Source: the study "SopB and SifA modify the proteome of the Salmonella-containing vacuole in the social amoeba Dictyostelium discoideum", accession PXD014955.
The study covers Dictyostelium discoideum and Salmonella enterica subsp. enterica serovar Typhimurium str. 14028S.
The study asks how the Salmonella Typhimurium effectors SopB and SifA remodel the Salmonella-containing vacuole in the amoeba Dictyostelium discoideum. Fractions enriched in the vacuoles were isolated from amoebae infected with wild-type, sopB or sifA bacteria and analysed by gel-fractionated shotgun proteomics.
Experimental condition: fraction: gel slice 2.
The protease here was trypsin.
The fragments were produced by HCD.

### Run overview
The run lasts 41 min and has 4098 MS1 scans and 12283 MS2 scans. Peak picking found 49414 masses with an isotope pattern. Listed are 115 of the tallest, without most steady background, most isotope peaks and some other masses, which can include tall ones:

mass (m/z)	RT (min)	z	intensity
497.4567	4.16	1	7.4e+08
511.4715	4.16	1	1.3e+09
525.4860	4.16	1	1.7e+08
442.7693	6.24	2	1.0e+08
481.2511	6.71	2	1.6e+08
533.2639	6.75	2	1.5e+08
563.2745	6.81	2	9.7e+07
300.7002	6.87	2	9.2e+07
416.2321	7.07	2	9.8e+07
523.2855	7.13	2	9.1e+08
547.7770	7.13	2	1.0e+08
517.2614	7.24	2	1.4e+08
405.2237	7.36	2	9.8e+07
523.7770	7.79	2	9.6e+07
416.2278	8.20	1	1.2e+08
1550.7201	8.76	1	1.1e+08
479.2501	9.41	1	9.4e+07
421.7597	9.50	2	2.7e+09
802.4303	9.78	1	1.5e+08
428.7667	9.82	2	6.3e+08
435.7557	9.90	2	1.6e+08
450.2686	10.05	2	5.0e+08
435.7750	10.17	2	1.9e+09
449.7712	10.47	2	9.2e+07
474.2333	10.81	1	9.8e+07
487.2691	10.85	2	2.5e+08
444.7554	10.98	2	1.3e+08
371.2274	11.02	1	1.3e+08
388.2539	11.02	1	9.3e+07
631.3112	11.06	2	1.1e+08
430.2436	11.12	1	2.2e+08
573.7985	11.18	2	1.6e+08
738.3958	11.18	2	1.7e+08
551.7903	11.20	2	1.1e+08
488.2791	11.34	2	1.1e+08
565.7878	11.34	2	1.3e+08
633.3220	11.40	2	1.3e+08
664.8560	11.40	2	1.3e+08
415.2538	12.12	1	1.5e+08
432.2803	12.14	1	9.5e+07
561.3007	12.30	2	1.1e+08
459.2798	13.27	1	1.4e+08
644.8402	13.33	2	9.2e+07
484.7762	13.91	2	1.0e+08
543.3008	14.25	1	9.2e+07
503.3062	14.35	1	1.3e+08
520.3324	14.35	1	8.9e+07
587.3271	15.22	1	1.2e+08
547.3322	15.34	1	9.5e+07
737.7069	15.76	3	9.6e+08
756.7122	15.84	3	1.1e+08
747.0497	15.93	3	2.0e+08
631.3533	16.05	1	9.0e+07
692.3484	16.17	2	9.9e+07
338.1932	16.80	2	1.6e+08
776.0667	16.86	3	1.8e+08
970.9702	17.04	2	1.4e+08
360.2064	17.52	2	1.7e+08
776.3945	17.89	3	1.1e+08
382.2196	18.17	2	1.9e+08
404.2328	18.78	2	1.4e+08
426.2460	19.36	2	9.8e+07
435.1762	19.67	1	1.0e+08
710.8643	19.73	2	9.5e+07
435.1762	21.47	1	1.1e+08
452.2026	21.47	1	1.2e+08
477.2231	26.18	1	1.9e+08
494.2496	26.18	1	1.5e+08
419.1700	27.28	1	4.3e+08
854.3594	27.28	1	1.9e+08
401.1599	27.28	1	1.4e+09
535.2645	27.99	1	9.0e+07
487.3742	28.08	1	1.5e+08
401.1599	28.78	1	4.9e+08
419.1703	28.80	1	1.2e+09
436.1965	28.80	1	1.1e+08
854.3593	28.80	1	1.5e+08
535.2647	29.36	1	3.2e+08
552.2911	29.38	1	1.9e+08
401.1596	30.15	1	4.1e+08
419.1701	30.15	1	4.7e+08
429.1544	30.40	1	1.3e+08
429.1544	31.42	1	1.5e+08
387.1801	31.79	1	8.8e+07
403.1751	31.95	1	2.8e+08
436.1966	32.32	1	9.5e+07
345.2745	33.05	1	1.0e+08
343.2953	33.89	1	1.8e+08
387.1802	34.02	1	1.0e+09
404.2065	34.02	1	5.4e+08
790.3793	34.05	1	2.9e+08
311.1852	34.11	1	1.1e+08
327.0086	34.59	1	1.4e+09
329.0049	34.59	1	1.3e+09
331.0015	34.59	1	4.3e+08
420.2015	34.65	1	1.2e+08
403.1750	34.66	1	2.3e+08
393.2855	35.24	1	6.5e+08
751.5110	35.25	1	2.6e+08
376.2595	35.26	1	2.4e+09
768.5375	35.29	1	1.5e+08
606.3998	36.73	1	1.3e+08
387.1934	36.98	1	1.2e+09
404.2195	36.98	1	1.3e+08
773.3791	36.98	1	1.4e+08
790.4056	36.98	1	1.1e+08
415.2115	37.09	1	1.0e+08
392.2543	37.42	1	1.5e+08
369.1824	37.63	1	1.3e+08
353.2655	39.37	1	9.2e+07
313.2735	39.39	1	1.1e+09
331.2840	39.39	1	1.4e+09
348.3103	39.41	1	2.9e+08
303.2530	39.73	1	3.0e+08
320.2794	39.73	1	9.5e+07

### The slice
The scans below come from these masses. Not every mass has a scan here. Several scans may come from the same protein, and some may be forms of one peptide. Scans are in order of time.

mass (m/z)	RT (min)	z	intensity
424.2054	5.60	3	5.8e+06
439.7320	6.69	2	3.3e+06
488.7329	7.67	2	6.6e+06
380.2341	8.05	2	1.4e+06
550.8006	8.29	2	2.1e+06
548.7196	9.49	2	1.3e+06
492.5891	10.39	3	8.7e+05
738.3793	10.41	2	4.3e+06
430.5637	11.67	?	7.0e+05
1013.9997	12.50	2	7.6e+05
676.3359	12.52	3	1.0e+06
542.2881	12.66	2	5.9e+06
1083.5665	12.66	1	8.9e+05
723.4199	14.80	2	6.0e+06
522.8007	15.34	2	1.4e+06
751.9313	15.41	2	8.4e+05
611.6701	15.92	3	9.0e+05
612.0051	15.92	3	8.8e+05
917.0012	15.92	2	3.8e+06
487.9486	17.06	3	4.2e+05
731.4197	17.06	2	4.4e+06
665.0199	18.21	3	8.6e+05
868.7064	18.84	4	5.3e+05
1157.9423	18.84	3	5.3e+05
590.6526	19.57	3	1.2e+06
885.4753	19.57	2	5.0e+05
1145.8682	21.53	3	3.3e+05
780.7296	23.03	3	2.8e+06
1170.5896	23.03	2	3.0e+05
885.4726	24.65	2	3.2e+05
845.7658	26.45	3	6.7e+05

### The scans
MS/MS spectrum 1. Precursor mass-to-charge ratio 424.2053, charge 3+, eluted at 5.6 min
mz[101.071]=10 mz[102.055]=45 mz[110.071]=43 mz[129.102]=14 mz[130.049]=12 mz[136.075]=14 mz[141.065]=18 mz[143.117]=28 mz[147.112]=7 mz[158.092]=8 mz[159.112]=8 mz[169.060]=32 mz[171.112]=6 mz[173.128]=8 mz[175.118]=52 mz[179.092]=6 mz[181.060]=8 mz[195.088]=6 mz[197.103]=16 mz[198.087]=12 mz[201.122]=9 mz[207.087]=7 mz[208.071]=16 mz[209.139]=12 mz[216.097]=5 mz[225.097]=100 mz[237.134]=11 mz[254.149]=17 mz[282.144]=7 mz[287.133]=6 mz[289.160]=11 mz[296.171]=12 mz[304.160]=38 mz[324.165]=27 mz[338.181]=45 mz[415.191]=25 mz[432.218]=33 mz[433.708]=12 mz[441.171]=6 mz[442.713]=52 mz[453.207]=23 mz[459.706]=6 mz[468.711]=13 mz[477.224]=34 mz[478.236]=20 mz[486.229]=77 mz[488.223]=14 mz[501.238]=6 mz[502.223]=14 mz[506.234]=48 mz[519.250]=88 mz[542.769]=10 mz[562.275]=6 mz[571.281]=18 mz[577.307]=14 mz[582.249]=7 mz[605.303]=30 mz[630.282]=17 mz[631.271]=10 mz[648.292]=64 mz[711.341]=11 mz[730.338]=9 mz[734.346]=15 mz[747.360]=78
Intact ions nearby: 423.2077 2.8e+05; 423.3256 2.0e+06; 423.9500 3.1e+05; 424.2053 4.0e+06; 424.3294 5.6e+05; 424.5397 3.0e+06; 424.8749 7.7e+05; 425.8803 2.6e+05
Annotated peaks: y1 +R (175.118), y2 +E (304.160), y3 +Q (432.218), y4 +S (519.250), y5 +E (648.292), y6 +V (747.360), y7 2+ +H (442.713), y8 2+ +S (486.229), y9 2+ +L (542.769), y10 2+ +G (571.281), y1-NH3 (158.092), y2-NH3 (287.133), y3-NH3 (415.191), y4-H2O (501.238), y4-NH3 (502.223), y5-H2O (630.282), y5-NH3 (631.271), y6-NH3 (730.338), y7-H2O 2+ (433.708), y8-H2O 2+ (477.224), y10-H2O 2+ (562.275), b2-H2O (169.060), b3-H2O (282.144), b5-H2O (506.234), b6-H2O (605.303), b7-H2O (734.346), a1 (102.055), int GL-CO (143.117), int GL (171.112), int LS-CO (173.128), int SH-CO (197.103), int SQ-H2O (198.087), int LS (201.122), int SH-H2O (207.087), int HV-CO (209.139), int SQ (216.097), int SH (225.097), int HV (237.134), int SHV (324.165), int LSH (338.181), int SHVE (453.207), immonium Q (101.071), immonium H (110.071)
First choice: EGLSHVESQER - near certain, 99%
Protein: Talin-A (talA, P0CE95)

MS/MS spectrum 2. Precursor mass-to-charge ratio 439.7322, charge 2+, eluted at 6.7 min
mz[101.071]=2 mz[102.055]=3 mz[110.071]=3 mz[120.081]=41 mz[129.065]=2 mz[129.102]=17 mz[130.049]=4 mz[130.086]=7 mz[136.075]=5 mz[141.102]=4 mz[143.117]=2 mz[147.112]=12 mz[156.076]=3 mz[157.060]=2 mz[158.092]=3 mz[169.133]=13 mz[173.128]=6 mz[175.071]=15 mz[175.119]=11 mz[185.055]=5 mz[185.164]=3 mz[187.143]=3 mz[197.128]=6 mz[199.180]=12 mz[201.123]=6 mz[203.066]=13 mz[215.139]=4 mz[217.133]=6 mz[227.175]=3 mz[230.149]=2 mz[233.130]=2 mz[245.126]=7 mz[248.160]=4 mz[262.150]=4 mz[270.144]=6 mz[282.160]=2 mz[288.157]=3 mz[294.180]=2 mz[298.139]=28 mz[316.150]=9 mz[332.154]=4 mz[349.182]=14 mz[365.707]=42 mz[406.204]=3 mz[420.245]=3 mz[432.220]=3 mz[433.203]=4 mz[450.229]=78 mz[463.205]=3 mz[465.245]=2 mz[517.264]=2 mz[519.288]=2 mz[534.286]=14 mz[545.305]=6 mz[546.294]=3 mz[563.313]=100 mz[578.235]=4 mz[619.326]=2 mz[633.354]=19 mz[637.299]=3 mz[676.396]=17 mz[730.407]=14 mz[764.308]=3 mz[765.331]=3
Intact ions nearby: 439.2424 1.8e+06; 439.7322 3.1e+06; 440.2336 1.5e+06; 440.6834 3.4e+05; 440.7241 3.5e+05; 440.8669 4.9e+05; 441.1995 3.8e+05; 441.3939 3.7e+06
Annotated peaks: y1 +R (175.119), y2 +S (262.150), y3 +S (349.182), y4 +T (450.229), y5 +I (563.313), y5 2+ (282.160), y6 +I (676.396), b2 +DS (203.066), b3 +I (316.150), y1-NH3 (158.092), y2-NH3 (245.126), y3-NH3 (332.154), y4-H2O (432.220), y4-NH3 (433.203), y5-H2O (545.305), b2-H2O (185.055), b3-H2O (298.139), a2 (175.071), a3 (288.157), int SI-CO (173.128), int IT-CO (187.143), int IT-H2O (197.128), int II-CO (199.180), int SI (201.123), int IT (215.139), int II (227.175)
First choice: DSIITSSR - near certain, 99%
Protein: Talin-A (talA, P0CE95)

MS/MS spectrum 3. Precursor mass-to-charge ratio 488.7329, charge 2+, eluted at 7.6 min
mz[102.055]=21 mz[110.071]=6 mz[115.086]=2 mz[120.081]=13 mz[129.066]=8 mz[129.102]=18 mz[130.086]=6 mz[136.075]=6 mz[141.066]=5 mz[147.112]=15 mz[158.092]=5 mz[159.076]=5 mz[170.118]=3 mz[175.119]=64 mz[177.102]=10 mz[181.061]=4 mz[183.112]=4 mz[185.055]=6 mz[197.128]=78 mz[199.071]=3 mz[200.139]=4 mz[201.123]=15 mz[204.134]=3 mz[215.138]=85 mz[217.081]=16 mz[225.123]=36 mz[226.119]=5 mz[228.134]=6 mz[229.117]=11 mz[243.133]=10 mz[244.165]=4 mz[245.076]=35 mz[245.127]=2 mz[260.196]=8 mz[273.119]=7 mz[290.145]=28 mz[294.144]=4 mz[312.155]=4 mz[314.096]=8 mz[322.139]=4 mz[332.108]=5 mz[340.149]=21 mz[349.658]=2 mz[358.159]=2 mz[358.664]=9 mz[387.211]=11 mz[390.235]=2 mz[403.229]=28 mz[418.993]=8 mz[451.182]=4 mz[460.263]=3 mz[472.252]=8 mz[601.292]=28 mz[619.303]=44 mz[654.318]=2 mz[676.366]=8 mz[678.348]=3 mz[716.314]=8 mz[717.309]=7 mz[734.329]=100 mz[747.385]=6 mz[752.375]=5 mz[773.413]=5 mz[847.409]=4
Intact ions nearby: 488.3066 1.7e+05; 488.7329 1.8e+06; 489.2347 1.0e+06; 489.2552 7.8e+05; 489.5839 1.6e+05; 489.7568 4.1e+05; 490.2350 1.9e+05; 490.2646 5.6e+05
Annotated peaks: y1 +R (175.119), y2 +D (290.145), y3 +L (403.229), y5 +ES (619.303), y6 +D (734.329), y7 +L (847.409), b2 +EL (243.133), b3 +D (358.159), y1-NH3 (158.092), y2-NH3 (273.119), y4-H2O (472.252), y5-H2O (601.292), y6-H2O (716.314), y6-NH3 (717.309), y6-H2O 2+ (358.664), b2-H2O (225.123), b3-H2O (340.149), a1 (102.055), a2 (215.138), int SL-H2O (183.112), int ES-H2O (199.071), int SL (201.123), int ES (217.081), int LD (229.117), int DE (245.076), int DES-H2O (314.096), int DES (332.108)
First choice: ELDESLDR - near certain, 99%
Protein: Talin-A (talA, P0CE95)

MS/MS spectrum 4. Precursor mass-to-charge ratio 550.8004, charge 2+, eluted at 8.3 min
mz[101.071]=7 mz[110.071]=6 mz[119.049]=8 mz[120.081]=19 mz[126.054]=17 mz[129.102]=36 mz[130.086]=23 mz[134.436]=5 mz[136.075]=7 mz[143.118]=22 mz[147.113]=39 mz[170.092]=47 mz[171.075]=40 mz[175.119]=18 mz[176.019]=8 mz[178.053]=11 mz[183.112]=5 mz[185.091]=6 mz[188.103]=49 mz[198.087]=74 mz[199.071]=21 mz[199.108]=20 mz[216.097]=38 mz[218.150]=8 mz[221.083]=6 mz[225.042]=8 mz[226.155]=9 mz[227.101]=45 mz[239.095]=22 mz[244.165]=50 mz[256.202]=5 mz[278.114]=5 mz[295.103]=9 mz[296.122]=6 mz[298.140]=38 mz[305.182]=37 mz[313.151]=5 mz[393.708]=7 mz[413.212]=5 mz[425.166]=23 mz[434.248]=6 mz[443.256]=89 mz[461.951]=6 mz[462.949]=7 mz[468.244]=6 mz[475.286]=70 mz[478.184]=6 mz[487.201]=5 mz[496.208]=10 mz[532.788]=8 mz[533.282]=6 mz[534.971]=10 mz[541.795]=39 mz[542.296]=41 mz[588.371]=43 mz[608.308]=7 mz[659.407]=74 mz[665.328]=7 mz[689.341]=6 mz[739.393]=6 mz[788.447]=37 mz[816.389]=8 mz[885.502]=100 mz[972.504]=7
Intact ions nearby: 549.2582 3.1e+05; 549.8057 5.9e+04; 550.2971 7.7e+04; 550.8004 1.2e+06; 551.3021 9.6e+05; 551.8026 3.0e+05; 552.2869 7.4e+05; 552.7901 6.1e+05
Annotated peaks: y1 +K (147.113), y2 +A (218.150), y3 +S (305.182), y5 +GI (475.286), y6 +I (588.371), y7 +A (659.407), y8 +E (788.447), y9 +P (885.502), y9 2+ (443.256), b2 +QS (216.097), b3 +P (313.151), y1-H2O (129.102), y1-NH3 (130.086), y9-H2O 2+ (434.248), b2-H2O (198.087), b2-NH3 (199.071), b3-NH3 (296.122), b4-NH3 (425.166), b5-NH3 (496.208), b6-H2O (608.308), b7-H2O (665.328), a1 (101.071), a2 (188.103), precursor-H2O 2+ (541.795), int SP (185.091), int PE-CO (199.108), int PE (227.101), int PEA (298.140), int PEAIG (468.244), precursor-H2O 2+ M+1 (542.296)
First choice: QSPEAIGISAK - near certain, 99%
Protein: Talin-A (talA, P0CE95)

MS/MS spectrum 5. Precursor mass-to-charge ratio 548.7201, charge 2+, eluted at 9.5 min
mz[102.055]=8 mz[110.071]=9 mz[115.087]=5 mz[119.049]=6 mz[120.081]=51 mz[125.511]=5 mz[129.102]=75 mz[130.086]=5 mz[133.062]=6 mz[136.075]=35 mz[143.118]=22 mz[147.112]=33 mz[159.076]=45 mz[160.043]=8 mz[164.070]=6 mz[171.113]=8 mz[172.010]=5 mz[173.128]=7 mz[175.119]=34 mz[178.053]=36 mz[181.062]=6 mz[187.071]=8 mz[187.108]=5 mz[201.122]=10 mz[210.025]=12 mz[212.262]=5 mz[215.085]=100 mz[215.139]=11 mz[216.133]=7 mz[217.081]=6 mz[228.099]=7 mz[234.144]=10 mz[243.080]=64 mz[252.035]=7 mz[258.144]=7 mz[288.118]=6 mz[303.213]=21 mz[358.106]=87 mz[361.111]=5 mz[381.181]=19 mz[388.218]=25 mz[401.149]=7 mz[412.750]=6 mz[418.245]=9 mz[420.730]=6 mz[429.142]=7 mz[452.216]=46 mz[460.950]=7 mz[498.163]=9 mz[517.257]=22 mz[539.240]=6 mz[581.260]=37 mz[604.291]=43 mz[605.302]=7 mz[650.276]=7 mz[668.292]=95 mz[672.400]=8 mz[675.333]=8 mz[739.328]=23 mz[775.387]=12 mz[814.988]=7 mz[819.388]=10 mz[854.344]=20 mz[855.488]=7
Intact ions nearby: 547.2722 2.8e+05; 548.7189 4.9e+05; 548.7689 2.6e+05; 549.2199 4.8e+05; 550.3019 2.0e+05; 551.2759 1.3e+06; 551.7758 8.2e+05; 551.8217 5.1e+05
Annotated peaks: y1 +K (147.112), y2 +S (234.144), y3 +M[+15.9949] (381.181), y4 +A (452.216), y5 +E (581.260), y6 +S (668.292), y7 +A (739.328), b2 +C[+39.9949]V (243.080), b3 +D (358.106), b4 +A (429.142), y1-H2O (129.102), y1-NH3 (130.086), y2-H2O (216.133), y4-CH4SO (388.218), y5-CH4SO (517.257), y6-CH4SO (604.291), y6-H2O (650.276), y7-CH4SO (675.333), b5-H2O (498.163), a2 (215.085), a4 (401.149), int AS (159.076), int DA (187.071), int SE (217.081), int ASE (288.118), immonium E (102.055)
First choice: C[+39.9949]VDASEAM[+15.9949]SK - likely, 75%; alternatively another sequence or form - long shot, 25%
Protein: Talin-A (talA, P0CE95), if the peptide is right

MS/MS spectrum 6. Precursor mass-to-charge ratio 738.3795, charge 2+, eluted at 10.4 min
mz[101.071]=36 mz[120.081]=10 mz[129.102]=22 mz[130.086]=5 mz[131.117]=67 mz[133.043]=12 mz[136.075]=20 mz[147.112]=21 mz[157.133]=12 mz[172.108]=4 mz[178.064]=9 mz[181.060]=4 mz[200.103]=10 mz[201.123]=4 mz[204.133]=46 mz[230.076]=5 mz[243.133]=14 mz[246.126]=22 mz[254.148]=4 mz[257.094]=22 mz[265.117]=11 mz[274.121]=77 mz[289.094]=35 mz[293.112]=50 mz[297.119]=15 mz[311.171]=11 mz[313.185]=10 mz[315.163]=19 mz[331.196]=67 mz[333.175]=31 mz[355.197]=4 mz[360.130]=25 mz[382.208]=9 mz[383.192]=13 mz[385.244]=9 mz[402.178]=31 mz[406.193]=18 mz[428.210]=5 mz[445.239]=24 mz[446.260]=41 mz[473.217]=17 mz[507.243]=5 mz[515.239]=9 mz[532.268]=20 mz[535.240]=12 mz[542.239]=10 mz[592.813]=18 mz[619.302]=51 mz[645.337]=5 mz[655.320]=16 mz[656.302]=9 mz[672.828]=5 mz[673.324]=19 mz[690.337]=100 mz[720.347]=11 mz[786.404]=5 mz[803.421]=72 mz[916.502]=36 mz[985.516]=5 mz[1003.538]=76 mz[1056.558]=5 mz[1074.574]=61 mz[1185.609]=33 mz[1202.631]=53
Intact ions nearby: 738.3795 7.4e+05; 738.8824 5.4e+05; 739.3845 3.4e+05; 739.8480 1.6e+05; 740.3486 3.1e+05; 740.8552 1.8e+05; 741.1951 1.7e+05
Annotated peaks: y1 +K (147.112), y3 +PS (331.196), y4 +N (445.239), y5 +S (532.268), y6 +S (619.302), y7 +A (690.337), y8 +I (803.421), y9 +L (916.502), y10 +S (1003.538), y11 +A (1074.574), y12 +Q (1202.631), b2 +LC[+57.0215] (274.121), b3 +Q (402.178), b4 +A (473.217), b6 +SL (673.324), y1-H2O (129.102), y1-NH3 (130.086), y3-H2O (313.185), y4-NH3 (428.210), y5-NH3 (515.239), y11-H2O (1056.558), y12-NH3 (1185.609), y12-H2O 2+ (592.813), y13-H2O 2+ (672.828), b5-H2O (542.239), b6-H2O (655.320), b6-NH3 (656.302), a2 (246.126), a6 (645.337), int QA-CO (172.108), int QA (200.103), int SL (201.123), int C[+57.0215]Q (289.094), int C[+57.0215]QA (360.130), int ASLI (385.244), immonium Q (101.071), immonium C(cam) (133.043)
First choice: LC[+57.0215]QASLIASSNPSK - near certain, 99%
Protein: Talin-A (talA, P0CE95)

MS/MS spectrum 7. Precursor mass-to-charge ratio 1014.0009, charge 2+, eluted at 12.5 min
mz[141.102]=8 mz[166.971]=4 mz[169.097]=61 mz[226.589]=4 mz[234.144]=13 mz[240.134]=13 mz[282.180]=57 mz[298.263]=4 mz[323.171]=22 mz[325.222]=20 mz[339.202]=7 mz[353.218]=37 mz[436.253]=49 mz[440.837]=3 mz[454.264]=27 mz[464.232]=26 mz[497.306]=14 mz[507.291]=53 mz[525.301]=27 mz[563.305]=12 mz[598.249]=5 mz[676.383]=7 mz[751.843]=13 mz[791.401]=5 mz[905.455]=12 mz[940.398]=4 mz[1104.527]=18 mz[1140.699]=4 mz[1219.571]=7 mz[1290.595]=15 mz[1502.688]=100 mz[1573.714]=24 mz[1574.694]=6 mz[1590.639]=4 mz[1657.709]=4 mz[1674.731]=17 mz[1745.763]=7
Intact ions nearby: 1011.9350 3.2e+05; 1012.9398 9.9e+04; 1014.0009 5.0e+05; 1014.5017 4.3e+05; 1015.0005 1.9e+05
Annotated peaks: y2 +SK (234.144), y4 +TE (464.232), y5 +V (563.305), y6 +L (676.383), y7 +D (791.401), y8 +N (905.455), y11 +DAQ (1219.571), y12 +A (1290.595), y14 +PD (1502.688), y14 2+ (751.843), y15 +A (1573.714), b2 +PA (169.097), b3 +L (282.180), b4 +A (353.218), b5 +T (454.264), b6 +A (525.301), b5-H2O (436.253), b6-H2O (507.291), b12-H2O (1104.527), a2 (141.102), a4 (325.222), a6 (497.306)
First choice: PALATAPDADAQNDLVTESK - near certain, 99%
Protein: Talin-A (talA, P0CE95)

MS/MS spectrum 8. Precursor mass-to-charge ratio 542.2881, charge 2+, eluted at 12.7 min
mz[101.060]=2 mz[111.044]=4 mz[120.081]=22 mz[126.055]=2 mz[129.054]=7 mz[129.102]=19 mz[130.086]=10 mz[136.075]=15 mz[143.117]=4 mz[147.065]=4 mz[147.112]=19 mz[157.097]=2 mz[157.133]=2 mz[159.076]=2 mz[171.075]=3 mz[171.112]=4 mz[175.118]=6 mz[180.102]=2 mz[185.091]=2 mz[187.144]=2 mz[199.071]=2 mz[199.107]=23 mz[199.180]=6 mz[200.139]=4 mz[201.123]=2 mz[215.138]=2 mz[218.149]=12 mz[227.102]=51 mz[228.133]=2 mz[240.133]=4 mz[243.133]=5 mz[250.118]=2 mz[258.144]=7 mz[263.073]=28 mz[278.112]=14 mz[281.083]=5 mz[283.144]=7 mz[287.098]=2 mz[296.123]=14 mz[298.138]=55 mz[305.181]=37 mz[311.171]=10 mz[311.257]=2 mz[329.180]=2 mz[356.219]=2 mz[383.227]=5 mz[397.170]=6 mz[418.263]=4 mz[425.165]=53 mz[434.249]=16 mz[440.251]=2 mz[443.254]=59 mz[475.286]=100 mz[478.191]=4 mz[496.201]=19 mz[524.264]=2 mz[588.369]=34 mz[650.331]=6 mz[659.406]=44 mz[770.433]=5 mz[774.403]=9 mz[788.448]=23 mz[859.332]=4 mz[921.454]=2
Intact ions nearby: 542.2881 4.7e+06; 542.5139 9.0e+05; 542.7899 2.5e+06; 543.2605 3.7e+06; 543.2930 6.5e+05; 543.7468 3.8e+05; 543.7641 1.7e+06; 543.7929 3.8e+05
Relative to scan 4, this peptide measures about 17.02 Da lighter. Shared peaks include that scan's y1, y2, y3, y5, y6, y7, y8 and y9 2+. Shifted by that mass: that scan's b2 to 199.071, b3 to 296.123.
Annotated peaks: y1 +K (147.112), y2 +A (218.149), y3 +S (305.181), y4 +I (418.263), y5 +G (475.286), y6 +I (588.369), y7 +A (659.406), y8 +E (788.448), y9 2+ +P (443.254), b2 +[-17.0265]-QS (199.071), b3 +P (296.123), b4 +E (425.165), b5 +A (496.201), y1-H2O (129.102), y1-NH3 (130.086), y2-H2O (200.139), y2-NH3 (201.123), y8-H2O (770.433), y9-H2O 2+ (434.249), b3-H2O (278.112), b5-H2O (478.191), a2 (171.075), a4 (397.170), int IG-CO (143.117), int SP-CO (157.097), int SA (159.076), int IG (171.112), int SP (185.091), int PE-CO (199.107), int PE (227.102), int GIS-H2O (240.133), int GIS (258.144), int PEA (298.138), int GISA (329.180)
First choice: [-17.0265]-QSPEAIGISAK - near certain, 99%
Protein: Talin-A (talA, P0CE95)

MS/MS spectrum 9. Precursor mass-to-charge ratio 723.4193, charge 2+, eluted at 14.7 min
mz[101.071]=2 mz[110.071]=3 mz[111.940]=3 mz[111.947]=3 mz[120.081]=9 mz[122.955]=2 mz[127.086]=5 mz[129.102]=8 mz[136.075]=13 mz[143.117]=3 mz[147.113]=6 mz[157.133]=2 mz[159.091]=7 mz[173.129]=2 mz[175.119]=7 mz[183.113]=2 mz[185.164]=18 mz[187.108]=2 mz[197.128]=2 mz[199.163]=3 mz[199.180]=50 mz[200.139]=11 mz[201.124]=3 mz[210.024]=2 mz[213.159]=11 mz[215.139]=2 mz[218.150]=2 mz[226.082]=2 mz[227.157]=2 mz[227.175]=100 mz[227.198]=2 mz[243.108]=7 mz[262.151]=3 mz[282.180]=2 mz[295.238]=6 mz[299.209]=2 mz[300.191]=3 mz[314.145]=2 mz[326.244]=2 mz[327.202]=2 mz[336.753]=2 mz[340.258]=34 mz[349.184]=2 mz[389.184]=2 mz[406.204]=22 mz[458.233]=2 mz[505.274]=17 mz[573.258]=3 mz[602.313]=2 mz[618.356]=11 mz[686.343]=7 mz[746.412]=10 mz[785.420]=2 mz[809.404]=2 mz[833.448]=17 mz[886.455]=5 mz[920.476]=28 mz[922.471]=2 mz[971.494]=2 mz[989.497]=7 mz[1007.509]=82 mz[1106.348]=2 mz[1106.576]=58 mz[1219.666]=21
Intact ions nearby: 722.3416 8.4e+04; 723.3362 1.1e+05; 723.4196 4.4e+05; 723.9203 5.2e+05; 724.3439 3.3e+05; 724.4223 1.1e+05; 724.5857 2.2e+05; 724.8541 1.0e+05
Annotated peaks: y1 +R (175.119), y2 +S (262.151), y3 +S (349.184), y4 +G (406.204), y5 +V (505.274), y6 +L (618.356), y7 +Q (746.412), y8 +S (833.448), y9 +S (920.476), y10 +S (1007.509), y11 +V (1106.576), y12 +I (1219.666), b2 +LL (227.175), b3 +I (340.258), y10-H2O (989.497), a2 (199.180), int IV-CO (185.164), int VS (187.108), int IV (213.159), int IVS-H2O (282.180), int IVS (300.191), int LIV (326.244), immonium Q (101.071)
First choice: LLIVSSSQLVGSSR - near certain, 99%
Protein: Talin-A (talA, P0CE95)

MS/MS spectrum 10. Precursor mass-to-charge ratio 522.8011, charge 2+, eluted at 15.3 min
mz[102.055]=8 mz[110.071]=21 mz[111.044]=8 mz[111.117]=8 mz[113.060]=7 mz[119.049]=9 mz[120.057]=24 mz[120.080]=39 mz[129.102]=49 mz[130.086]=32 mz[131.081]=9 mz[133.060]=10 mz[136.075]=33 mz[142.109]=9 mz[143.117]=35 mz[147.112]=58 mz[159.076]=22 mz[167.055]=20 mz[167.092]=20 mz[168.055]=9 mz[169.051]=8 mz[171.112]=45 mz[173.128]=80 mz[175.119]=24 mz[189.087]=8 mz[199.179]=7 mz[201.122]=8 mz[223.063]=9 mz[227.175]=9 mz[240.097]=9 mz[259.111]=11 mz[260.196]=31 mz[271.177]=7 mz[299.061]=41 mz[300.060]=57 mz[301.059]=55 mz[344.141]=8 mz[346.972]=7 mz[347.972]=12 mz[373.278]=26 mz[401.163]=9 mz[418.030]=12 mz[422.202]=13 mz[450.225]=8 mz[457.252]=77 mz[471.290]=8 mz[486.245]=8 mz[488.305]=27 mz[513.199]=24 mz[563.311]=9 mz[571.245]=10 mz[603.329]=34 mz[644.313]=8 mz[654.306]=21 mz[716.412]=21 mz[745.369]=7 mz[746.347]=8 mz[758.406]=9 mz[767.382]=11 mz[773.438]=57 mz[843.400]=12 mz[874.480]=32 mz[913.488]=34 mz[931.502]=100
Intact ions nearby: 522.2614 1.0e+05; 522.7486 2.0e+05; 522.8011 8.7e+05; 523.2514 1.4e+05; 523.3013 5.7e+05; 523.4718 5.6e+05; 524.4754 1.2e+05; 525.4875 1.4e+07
Annotated peaks: y1 +K (147.112), y2 +L (260.196), y3 +L (373.278), y4 +D (488.305), y5 +N[+0.9840] (603.329), y6 +I (716.412), y7 +G (773.438), y8 +T (874.480), y9 +G (931.502), b2 +IG (171.112), y1-H2O (129.102), y1-NH3 (130.086), y9-H2O (913.488), y9-H2O 2+ (457.252), b7-H2O (654.306), b8-H2O (767.382), a2 (143.117), int GT-CO (131.081), int GT (159.076), int LL-CO (199.179), int LL (227.175), int IN[+0.9840]D (344.141), int GIN[+0.9840]D (401.163)
First choice: IGTGIN[+0.9840]DLLK - near certain, 99%
Protein: Talin-A (talA, P0CE95)

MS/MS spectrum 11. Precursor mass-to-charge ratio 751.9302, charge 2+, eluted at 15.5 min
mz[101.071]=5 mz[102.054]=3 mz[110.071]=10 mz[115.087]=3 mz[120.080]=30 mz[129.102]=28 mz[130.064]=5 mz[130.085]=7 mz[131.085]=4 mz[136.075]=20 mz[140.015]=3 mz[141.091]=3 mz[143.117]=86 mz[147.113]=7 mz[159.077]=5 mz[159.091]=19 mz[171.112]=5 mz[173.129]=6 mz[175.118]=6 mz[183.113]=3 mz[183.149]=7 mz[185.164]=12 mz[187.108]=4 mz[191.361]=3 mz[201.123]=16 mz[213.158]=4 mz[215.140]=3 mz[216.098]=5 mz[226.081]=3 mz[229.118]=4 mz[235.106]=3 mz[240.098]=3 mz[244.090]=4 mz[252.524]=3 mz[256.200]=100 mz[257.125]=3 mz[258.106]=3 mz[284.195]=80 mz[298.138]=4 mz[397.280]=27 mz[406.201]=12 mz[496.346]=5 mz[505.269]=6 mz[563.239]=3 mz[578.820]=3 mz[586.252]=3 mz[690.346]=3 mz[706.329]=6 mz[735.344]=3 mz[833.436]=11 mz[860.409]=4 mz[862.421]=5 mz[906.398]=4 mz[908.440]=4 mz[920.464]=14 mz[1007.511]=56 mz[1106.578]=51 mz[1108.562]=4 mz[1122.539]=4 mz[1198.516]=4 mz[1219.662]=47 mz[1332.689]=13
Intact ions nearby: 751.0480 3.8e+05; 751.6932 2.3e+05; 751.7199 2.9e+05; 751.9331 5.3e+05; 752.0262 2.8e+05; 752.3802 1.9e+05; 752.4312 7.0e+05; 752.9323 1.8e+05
Compared with scan 9, the neutral mass is about 57.02 Da heavier. The peaks in common include that scan's y1, y4, y5, y8, y9, y10, y11 and y12. Moved by the same mass: that scan's b2 to 284.195, b3 to 397.280.
Annotated peaks: y1 +R (175.118), y4 +GSS (406.201), y5 +V (505.269), y8 +SQL (833.436), y9 +S (920.464), y10 +S (1007.511), y11 +V (1106.578), y12 +I (1219.662), b1 +[+57.0215]-L (171.112), b2 +L (284.195), b3 +I (397.280), b4 +V (496.346), a1 (143.117), a2 (256.200), int IV-CO (185.164), int VS (187.108), int IV (213.158), int SQ (216.098), immonium Q (101.071)
First choice: [+57.0215]-LLIVSSSQLVGSSR - very likely, 85%; alternatively another sequence or form - long shot, 15%
Protein: Talin-A (talA, P0CE95)

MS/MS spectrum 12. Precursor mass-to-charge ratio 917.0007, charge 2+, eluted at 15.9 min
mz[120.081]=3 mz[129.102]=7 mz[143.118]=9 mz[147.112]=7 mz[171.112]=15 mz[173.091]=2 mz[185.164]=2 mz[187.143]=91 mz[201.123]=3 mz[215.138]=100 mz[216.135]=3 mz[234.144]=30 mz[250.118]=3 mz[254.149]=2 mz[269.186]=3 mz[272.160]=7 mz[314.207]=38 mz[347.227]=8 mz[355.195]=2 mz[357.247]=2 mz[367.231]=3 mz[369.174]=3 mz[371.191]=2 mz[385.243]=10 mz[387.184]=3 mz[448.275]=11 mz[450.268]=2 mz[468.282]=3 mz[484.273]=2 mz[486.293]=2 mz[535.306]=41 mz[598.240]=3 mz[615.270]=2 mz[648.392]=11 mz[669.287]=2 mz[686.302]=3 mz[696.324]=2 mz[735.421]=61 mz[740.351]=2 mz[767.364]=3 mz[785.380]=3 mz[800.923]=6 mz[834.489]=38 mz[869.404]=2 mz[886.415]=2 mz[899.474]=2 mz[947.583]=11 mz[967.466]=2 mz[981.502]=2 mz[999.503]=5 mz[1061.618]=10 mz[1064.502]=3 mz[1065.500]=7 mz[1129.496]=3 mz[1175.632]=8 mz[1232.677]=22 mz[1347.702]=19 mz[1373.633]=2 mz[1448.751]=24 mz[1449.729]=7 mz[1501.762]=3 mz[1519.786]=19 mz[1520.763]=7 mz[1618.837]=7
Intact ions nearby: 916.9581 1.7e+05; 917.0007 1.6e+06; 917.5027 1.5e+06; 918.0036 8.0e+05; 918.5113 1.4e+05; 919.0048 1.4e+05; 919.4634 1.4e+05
Annotated peaks: y1 +K (147.112), y2 +S (234.144), y3 +I (347.227), y4 +T (448.275), y5 +S (535.306), y6 +I (648.392), y7 +S (735.421), y8 +V (834.489), y9 +L (947.583), y10 +N (1061.618), y12 +GN (1232.677), y13 +D (1347.702), y14 +T (1448.751), y15 +A (1519.786), b2 +TI (215.138), b3 +V (314.207), b4 +A (385.243), b5 +T (486.293), b9 (886.415), b10 +L (999.503), y1-H2O (129.102), y2-H2O (216.135), y16-H2O 2+ (800.923), b4-H2O (367.231), b5-H2O (468.282), b9-NH3 (869.404), b10-H2O (981.502), a2 (187.143), a4 (357.247), int VA-CO (143.118), int VA (171.112), int AT (173.091), int SI (201.123), int VAT-H2O (254.149), int VAT (272.160), int VATD (387.184)
First choice: TIVATDGNNLVSISTISK - near certain, 99%
Protein: Talin-A (talA, P0CE95)

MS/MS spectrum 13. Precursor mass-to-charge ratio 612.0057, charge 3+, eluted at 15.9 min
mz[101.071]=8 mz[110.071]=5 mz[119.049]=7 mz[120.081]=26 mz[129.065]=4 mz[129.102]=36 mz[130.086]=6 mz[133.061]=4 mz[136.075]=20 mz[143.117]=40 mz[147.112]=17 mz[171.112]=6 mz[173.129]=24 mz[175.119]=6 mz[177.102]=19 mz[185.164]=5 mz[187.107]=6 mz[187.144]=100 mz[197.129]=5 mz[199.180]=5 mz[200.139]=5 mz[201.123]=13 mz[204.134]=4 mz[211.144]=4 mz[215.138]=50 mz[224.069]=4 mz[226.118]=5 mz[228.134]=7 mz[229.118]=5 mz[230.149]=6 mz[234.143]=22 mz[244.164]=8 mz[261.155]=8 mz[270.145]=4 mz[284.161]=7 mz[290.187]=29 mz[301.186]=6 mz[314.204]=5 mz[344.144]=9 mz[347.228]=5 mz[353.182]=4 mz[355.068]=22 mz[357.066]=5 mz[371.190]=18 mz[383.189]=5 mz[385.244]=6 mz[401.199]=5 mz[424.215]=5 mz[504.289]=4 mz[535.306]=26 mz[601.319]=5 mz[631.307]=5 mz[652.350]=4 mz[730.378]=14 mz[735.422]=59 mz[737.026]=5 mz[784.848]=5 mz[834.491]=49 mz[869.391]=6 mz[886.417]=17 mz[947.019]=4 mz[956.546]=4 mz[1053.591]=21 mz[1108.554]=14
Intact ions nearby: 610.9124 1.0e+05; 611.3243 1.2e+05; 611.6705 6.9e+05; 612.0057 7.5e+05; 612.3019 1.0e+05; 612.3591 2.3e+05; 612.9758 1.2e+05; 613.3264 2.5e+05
Annotated peaks: y1 +K (147.112), y2 +S (234.143), y3 +I (347.228), y5 +ST (535.306), y7 +SI (735.422), y8 +V (834.491), b2 +TI (215.138), b3 +V (314.204), b4 +A (385.244), b6 +TD (601.319), b9 +GNN (886.417), y1-H2O (129.102), y1-NH3 (130.086), b2-H2O (197.129), b9-NH3 (869.391), a2 (187.144), int VA-CO (143.117), int VA (171.112), int SI-CO (173.129), int VS (187.107), int NL-CO (200.139), int SI (201.123), int NL (228.134)
First choice: TIVATDGNNLVSISTISK selected as M+1 - near certain, 99%
Protein: Talin-A (talA, P0CE95)

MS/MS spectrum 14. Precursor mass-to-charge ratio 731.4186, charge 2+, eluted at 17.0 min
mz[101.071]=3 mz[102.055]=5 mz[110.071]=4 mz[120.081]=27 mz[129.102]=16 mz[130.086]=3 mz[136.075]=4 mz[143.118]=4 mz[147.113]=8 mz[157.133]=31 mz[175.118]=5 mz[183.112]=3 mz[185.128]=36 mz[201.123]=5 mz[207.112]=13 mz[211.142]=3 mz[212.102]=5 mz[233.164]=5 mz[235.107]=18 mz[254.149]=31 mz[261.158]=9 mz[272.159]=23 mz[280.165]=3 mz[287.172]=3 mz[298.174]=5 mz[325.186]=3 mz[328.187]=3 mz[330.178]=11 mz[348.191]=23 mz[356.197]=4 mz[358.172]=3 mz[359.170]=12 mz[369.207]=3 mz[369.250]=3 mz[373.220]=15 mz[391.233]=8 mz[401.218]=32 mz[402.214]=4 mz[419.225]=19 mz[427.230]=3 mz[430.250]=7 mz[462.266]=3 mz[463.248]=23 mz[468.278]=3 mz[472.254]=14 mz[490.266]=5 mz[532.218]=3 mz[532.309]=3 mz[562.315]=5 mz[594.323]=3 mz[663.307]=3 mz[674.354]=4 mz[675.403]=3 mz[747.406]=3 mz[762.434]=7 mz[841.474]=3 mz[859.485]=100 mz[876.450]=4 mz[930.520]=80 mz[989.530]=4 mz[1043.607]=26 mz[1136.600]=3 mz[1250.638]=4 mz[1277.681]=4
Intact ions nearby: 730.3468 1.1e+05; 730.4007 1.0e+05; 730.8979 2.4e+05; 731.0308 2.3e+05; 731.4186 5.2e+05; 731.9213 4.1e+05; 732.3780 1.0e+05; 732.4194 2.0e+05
Annotated peaks: y1 +K (147.113), y4 +NTT (463.248), y5 +V (562.315), y6 +L (675.403), y7 +S (762.434), y8 +P (859.485), y8 2+ (430.250), y9 +A (930.520), y10 +I (1043.607), b2 +AL (185.128), b3 +S (272.159), b4 +F (419.225), b5 +I (532.309), y1-H2O (129.102), y1-NH3 (130.086), y8-H2O (841.474), b3-H2O (254.149), b4-H2O (401.218), a2 (157.133), a4 (391.233), int LS-H2O (183.112), int LS (201.123), int SF-CO (207.112), int FI-CO (233.164), int SF (235.107), int FI (261.158), int PSL-H2O (280.165), int PSL (298.174), int LSF-H2O (330.178), int LSF (348.191), immonium F (120.081)
First choice: ALSFIAPSLVNTTK - near certain, 99%
Protein: Talin-A (talA, P0CE95)

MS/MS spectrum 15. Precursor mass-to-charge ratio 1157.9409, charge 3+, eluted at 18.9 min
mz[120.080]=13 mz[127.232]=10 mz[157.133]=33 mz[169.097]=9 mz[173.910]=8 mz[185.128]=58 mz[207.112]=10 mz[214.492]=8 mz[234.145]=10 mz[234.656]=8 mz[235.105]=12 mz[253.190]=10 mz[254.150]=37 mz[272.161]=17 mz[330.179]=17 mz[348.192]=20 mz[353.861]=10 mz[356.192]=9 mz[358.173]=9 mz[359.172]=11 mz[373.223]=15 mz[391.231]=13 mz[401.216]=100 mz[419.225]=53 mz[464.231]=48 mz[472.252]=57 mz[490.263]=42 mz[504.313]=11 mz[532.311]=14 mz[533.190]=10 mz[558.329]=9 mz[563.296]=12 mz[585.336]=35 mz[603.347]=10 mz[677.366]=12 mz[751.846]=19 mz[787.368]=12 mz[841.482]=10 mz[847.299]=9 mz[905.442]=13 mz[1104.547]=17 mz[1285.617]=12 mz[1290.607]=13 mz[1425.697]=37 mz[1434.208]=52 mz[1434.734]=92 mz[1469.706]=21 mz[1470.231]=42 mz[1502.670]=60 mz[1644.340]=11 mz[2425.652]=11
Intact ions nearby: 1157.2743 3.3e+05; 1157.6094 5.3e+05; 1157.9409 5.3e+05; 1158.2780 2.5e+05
Annotated peaks: y2 +SK (234.145), y4 +TE (464.231), y5 +V (563.296), y8 +NDL (905.442), y10 +AQ (1104.547), y12 +AD (1290.607), y14 +PD (1502.670), y14 2+ (751.846), y15 2+ +A (787.368), y25 2+ (1285.617), y28 2+ +PSL (1434.208), b2 +AL (185.128), b3 +S (272.161), b4 +F (419.225), b5 +I (532.311), b6 +A (603.347), y6-NH3 2+ (330.179), y28-NH3 2+ (1425.697), b3-H2O (254.150), b4-H2O (401.216), b6-H2O (585.336), a2 (157.133), a4 (391.231), a5 (504.313), int AP (169.097), int SF-CO (207.112), int SF (235.105), int LSF (348.192), immonium F (120.080)
First choice: ALSFIAPSLVNTTKPALATAPDADAQNDLVTESK selected as M+2 - likely, 65%; alternatively ALSFIAPSLVN[+0.9840]TTKPALATAPDADAQNDLVTESK selected as M+1 - long shot, 25%
Protein: Talin-A (talA, P0CE95)

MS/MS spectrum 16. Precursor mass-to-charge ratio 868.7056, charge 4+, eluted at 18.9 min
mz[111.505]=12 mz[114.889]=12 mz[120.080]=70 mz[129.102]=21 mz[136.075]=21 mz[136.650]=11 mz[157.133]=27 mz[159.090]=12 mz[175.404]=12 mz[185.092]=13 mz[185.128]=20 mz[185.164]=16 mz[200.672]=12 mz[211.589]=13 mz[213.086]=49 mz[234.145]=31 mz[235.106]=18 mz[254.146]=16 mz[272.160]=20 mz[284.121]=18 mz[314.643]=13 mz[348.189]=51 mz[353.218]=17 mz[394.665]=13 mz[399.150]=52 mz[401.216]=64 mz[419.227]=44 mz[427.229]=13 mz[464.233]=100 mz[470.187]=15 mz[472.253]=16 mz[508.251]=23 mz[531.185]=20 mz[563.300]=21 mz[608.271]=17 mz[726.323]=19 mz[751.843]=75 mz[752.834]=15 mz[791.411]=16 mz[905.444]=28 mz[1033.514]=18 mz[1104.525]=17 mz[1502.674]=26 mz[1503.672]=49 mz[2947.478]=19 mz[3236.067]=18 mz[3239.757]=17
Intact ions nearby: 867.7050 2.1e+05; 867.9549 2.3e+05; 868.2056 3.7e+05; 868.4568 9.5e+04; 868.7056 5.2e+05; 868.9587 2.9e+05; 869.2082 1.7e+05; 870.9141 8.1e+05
Annotated peaks: y2 +SK (234.145), y4 +TE (464.233), y5 +V (563.300), y7 +DL (791.411), y8 +N (905.444), y9 +Q (1033.514), y14 (1502.674), y14 2+ (751.843), b2 +AL (185.128), b3 +S (272.160), b4 +F (419.227), y1-H2O (129.102), y9-H2O 2+ (508.251), b3-H2O (254.146), b4-H2O (401.216), a2 (157.133), int PS (185.092), int PD (213.086), int SF (235.106), int APD (284.121), int LSF (348.189), int PALA (353.218), int PDAD (399.150), int PDADA (470.187), immonium F (120.080), y14 M+1 (1503.672)
First choice: ALSFIAPSLVNTTKPALATAPDADAQNDLVTESK selected as M+2 - toss-up, 55%; alternatively ALSFIAPSLVN[+0.9840]TTKPALATAPDADAQNDLVTESK selected as M+1 - long shot, 30%
Protein: Talin-A (talA, P0CE95)

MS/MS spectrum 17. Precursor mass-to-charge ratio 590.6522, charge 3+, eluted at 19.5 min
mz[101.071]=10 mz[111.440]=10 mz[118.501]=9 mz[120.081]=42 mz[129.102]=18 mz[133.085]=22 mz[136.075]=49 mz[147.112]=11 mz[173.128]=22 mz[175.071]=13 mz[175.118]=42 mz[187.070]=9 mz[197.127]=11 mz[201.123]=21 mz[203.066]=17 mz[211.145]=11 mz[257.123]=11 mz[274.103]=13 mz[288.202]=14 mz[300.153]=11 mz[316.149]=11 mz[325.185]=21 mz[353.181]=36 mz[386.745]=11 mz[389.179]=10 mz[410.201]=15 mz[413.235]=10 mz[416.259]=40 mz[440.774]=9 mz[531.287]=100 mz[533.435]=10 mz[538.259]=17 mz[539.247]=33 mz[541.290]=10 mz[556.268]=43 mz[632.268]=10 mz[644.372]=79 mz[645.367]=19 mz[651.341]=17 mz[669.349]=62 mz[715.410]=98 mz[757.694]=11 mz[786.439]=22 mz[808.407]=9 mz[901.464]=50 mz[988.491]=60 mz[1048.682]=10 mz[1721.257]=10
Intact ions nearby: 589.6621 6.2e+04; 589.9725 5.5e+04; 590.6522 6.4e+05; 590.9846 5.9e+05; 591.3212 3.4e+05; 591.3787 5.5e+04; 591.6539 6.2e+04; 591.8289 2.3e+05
Annotated peaks: y1 +R (175.118), y2 +I (288.202), y3 +Q (416.259), y4 +D (531.287), y5 +I (644.372), y6 +A (715.410), y7 +A (786.439), y8 +D (901.464), y9 +S (988.491), b3 +QGA (257.123), b6 +IGE (556.268), b7 +I (669.349), b4-NH3 (353.181), b5-NH3 (410.201), b6-H2O (538.259), b6-NH3 (539.247), b7-H2O (651.341), a1 (101.071), int LS-CO (173.128), int SD-CO (175.071), int GE (187.070), int LS (201.123), int SD (203.066), int SDA (274.103), int IGE (300.153), int LSD (316.149), int IGEI (413.235)
First choice: QGAIGEILSDAAIDQIR - near certain, 99%
Protein: Talin-A (talA, P0CE95)

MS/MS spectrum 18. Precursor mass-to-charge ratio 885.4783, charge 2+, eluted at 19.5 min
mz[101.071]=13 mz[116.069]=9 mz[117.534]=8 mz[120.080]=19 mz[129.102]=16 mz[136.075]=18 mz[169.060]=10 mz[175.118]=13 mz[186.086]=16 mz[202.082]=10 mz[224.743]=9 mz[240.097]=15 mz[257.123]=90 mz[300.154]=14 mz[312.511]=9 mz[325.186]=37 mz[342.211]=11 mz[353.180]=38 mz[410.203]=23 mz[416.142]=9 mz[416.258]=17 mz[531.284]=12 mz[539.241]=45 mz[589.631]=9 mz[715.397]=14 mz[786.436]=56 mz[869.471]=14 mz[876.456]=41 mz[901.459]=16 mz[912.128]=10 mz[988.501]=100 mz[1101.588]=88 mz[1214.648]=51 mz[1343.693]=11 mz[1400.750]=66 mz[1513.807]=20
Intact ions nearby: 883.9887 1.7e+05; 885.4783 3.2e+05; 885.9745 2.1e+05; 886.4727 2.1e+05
The same neutral mass as scan 17, at another charge and at about the same time. Recurring here: that scan's b3, y1, y3, y4, y6, y7, y8 and y9.
Annotated peaks: y1 +R (175.118), y3 +QI (416.258), y4 +D (531.284), y6 +AI (715.397), y7 +A (786.436), y8 +D (901.459), y9 +S (988.501), y10 +L (1101.588), y11 +I (1214.648), y12 +E (1343.693), y13 +G (1400.750), y14 +I (1513.807), b2 +QG (186.086), b3 +A (257.123), b9 (869.471), b2-NH3 (169.060), b3-NH3 (240.097), b4-NH3 (353.180), b5-NH3 (410.203), b6-NH3 (539.241), a1 (101.071), precursor-H2O 2+ (876.456), int IGE (300.154)
First choice: QGAIGEILSDAAIDQIR - very likely, 90%
Protein: Talin-A (talA, P0CE95)

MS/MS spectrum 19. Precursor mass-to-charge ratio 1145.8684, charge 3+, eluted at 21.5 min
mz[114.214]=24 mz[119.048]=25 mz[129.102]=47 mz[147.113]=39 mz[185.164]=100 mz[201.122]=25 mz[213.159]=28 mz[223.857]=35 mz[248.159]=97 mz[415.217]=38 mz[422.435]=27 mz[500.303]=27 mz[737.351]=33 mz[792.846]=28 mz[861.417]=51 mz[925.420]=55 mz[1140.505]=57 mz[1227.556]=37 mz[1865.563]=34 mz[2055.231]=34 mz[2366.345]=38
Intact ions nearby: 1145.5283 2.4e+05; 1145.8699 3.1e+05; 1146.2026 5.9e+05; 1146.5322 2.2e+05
Annotated peaks: y1 +K (147.113), y2 +T (248.159), y6 (737.351), y8 +ST (925.420), y10 +SQ (1140.505), y11 +S (1227.556), y14 2+ +NDQ (792.846), b2 +VI (213.159), b4 +SD (415.217), y1-H2O (129.102), a2 (185.164), int IS (201.122)
First choice: VISDLDGYSLFAAAGQLENDQSSQSTM[+15.9949]NEVTK selected as M+1 - very likely, 90%
Protein: Talin-A (talA, P0CE95)

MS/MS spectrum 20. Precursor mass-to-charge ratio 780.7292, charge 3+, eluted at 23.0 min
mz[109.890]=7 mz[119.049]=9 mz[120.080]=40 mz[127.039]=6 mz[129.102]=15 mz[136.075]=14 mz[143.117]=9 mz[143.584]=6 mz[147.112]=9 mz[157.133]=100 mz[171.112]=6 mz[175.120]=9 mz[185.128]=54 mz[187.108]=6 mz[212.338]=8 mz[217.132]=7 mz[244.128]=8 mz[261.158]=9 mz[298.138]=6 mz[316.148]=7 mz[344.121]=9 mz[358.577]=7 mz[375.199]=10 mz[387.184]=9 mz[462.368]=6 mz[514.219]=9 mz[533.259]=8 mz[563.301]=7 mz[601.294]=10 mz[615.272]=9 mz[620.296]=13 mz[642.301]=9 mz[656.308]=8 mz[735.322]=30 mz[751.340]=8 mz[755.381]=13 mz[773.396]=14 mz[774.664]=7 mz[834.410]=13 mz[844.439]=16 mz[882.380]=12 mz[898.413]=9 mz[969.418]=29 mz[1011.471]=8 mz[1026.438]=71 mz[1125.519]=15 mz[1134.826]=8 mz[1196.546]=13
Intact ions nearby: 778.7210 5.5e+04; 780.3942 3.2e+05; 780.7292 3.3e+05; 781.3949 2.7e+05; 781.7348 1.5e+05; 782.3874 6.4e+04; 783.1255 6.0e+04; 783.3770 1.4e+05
Annotated peaks: y1 +K (147.112), y2 +N (261.158), y3 +N (375.199), y5 +SA (533.259), y6 +S (620.296), y7 +D (735.322), y8 +F (882.380), y9 +S (969.418), y10 +G (1026.438), y11 +V (1125.519), y12 +A (1196.546), b2 +AI (185.128), b4 +SD (387.184), b8 (773.396), b9 +A (844.439), y1-H2O (129.102), y2-NH3 (244.128), b7-H2O (656.308), b8-H2O (755.381), a2 (157.133), int VA-CO (143.117), int VA (171.112), int SV (187.108), int ISD-H2O (298.138), int ISD (316.148), immonium F (120.080)
First choice: AISDLSSVALSVAVGSFDSSANNK selected as M+1 - near certain, 99%
Protein: Talin-A (talA, P0CE95)

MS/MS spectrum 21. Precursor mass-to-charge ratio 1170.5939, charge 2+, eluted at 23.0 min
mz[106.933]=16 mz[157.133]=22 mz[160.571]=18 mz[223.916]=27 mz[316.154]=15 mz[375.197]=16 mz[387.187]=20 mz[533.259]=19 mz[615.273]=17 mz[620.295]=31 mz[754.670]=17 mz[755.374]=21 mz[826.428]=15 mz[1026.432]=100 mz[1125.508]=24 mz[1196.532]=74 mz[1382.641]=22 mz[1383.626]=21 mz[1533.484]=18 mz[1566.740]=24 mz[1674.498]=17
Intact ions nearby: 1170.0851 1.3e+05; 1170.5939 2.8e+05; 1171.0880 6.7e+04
Annotated peaks: y3 +NNK (375.197), y5 +SA (533.259), y6 +S (620.295), y10 (1026.432), y11 +V (1125.508), y12 +A (1196.532), y14 +SV (1382.641), y16 +AL (1566.740), b4 (387.187), b8-H2O (755.374), b9-H2O (826.428), a2 (157.133)
First choice: AISDLSSVALSVAVGSFDSSANNK selected as M+1 - very likely, 90%
Protein: Talin-A (talA, P0CE95)

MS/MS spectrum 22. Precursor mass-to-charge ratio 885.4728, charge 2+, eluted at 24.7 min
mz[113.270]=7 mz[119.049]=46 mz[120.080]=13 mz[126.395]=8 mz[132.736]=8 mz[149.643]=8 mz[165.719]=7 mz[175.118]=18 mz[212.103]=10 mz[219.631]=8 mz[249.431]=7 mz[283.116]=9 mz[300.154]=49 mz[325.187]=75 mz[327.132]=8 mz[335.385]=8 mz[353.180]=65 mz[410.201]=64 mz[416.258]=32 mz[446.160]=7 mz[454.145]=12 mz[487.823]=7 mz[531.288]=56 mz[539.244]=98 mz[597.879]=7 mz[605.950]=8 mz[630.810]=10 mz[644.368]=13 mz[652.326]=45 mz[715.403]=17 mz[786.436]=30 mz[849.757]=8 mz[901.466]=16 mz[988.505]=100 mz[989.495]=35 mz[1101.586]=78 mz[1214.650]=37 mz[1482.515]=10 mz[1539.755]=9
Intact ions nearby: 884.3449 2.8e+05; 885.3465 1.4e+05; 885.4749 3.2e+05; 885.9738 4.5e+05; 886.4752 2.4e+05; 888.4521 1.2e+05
The same neutral mass as scan 17, at another charge, but 5 min later. Recurring here: that scan's y1, y3, y4, y5, y6, y7, y8 and y9.
Annotated peaks: y1 +R (175.118), y3 +QI (416.258), y4 +D (531.288), y5 +I (644.368), y6 +A (715.403), y7 +A (786.436), y8 +D (901.466), y9 +S (988.505), y10 +L (1101.586), y11 +I (1214.650), b4-NH3 (353.180), b5-NH3 (410.201), b6-NH3 (539.244), b7-NH3 (652.326), int IGE (300.154)
First choice: QGAIGEILSDAAIDQIR - near certain, 99%
Protein: Talin-A (talA, P0CE95)

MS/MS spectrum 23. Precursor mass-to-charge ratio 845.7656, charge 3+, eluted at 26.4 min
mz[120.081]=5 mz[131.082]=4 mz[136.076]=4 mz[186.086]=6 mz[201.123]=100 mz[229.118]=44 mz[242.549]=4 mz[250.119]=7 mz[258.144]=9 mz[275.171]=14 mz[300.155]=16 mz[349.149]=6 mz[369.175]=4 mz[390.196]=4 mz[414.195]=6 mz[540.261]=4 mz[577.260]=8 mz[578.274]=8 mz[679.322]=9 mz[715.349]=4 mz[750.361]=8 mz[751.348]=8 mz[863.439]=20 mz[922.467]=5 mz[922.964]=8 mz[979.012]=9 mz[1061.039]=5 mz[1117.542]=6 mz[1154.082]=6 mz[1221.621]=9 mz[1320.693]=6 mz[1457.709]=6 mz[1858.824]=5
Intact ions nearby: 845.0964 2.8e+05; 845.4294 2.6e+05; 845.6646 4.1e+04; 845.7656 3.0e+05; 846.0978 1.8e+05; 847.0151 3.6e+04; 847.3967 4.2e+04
Annotated peaks: y2 +QK (275.171), y3 +D (390.196), y5 +TS (578.274), y6 +T (679.322), y7 +A (750.361), y8 +L (863.439), y12 (1221.621), y13 +V (1320.693), y18 2+ (922.467), y19 2+ +I (979.012), b2 +DI (229.118), b3 +A (300.155), b4 +N (414.195), b5 +Y (577.260), y2-NH3 (258.144), a2 (201.123), int AN (186.086), int ANY (349.149), immonium Y (136.076), y18 2+ M+1 (922.964)
First choice: DIANYISDIAHVSSAILATTSDQK selected as M+2 - near certain, 99%
Protein: Talin-A (talA, P0CE95)

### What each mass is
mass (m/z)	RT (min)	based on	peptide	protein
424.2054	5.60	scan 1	EGLSHVESQER	talA
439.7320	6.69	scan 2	DSIITSSR	talA
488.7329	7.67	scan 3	ELDESLDR	talA
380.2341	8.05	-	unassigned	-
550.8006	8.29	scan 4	QSPEAIGISAK	talA
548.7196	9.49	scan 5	C[+39.9949]VDASEAM[+15.9949]SK (uncertain)	talA, if the peptide is right
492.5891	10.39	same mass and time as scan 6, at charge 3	LC[+57.0215]QASLIASSNPSK	talA
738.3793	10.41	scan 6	LC[+57.0215]QASLIASSNPSK	talA
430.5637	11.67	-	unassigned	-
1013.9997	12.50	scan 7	PALATAPDADAQNDLVTESK	talA
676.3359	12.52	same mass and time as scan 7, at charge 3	PALATAPDADAQNDLVTESK	talA
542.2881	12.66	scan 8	[-17.0265]-QSPEAIGISAK	talA
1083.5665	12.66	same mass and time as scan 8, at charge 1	[-17.0265]-QSPEAIGISAK	talA
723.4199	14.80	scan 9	LLIVSSSQLVGSSR	talA
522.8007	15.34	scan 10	IGTGIN[+0.9840]DLLK	talA
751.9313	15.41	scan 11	[+57.0215]-LLIVSSSQLVGSSR	talA
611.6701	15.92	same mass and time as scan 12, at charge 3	TIVATDGNNLVSISTISK	talA
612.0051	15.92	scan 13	TIVATDGNNLVSISTISK selected as M+1	talA
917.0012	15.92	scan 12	TIVATDGNNLVSISTISK	talA
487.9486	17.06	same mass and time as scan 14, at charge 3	ALSFIAPSLVNTTK	talA
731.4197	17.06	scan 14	ALSFIAPSLVNTTK	talA
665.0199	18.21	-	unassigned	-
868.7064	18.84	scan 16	ALSFIAPSLVNTTKPALATAPDADAQNDLVTESK selected as M+2 (uncertain)	talA
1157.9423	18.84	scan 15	ALSFIAPSLVNTTKPALATAPDADAQNDLVTESK selected as M+2 (uncertain)	talA
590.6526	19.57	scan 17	QGAIGEILSDAAIDQIR	talA
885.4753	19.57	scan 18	QGAIGEILSDAAIDQIR	talA
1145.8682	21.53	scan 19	VISDLDGYSLFAAAGQLENDQSSQSTM[+15.9949]NEVTK selected as M+1	talA
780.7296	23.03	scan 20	AISDLSSVALSVAVGSFDSSANNK selected as M+1	talA
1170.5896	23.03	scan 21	AISDLSSVALSVAVGSFDSSANNK selected as M+1	talA
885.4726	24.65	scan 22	QGAIGEILSDAAIDQIR	talA
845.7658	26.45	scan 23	DIANYISDIAHVSSAILATTSDQK selected as M+2	talA

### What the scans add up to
- Scans 1, 2, 3, 4, 6, 7, 8, 9, 10, 11, 12, 13, 14, 15, 16, 17, 18, 19, 20, 21, 22 and 23: 15 peptides of Talin-A (talA, P0CE95). These scans cover residues 1615-1649, 1657-1666, 1670-1714, 1723-1736, 1769-1776, 1818-1859, 1862-1869, 1917-1933, 1935-1966 and 1983-1996 of its 2492 residues. Scan 5 may belong here too.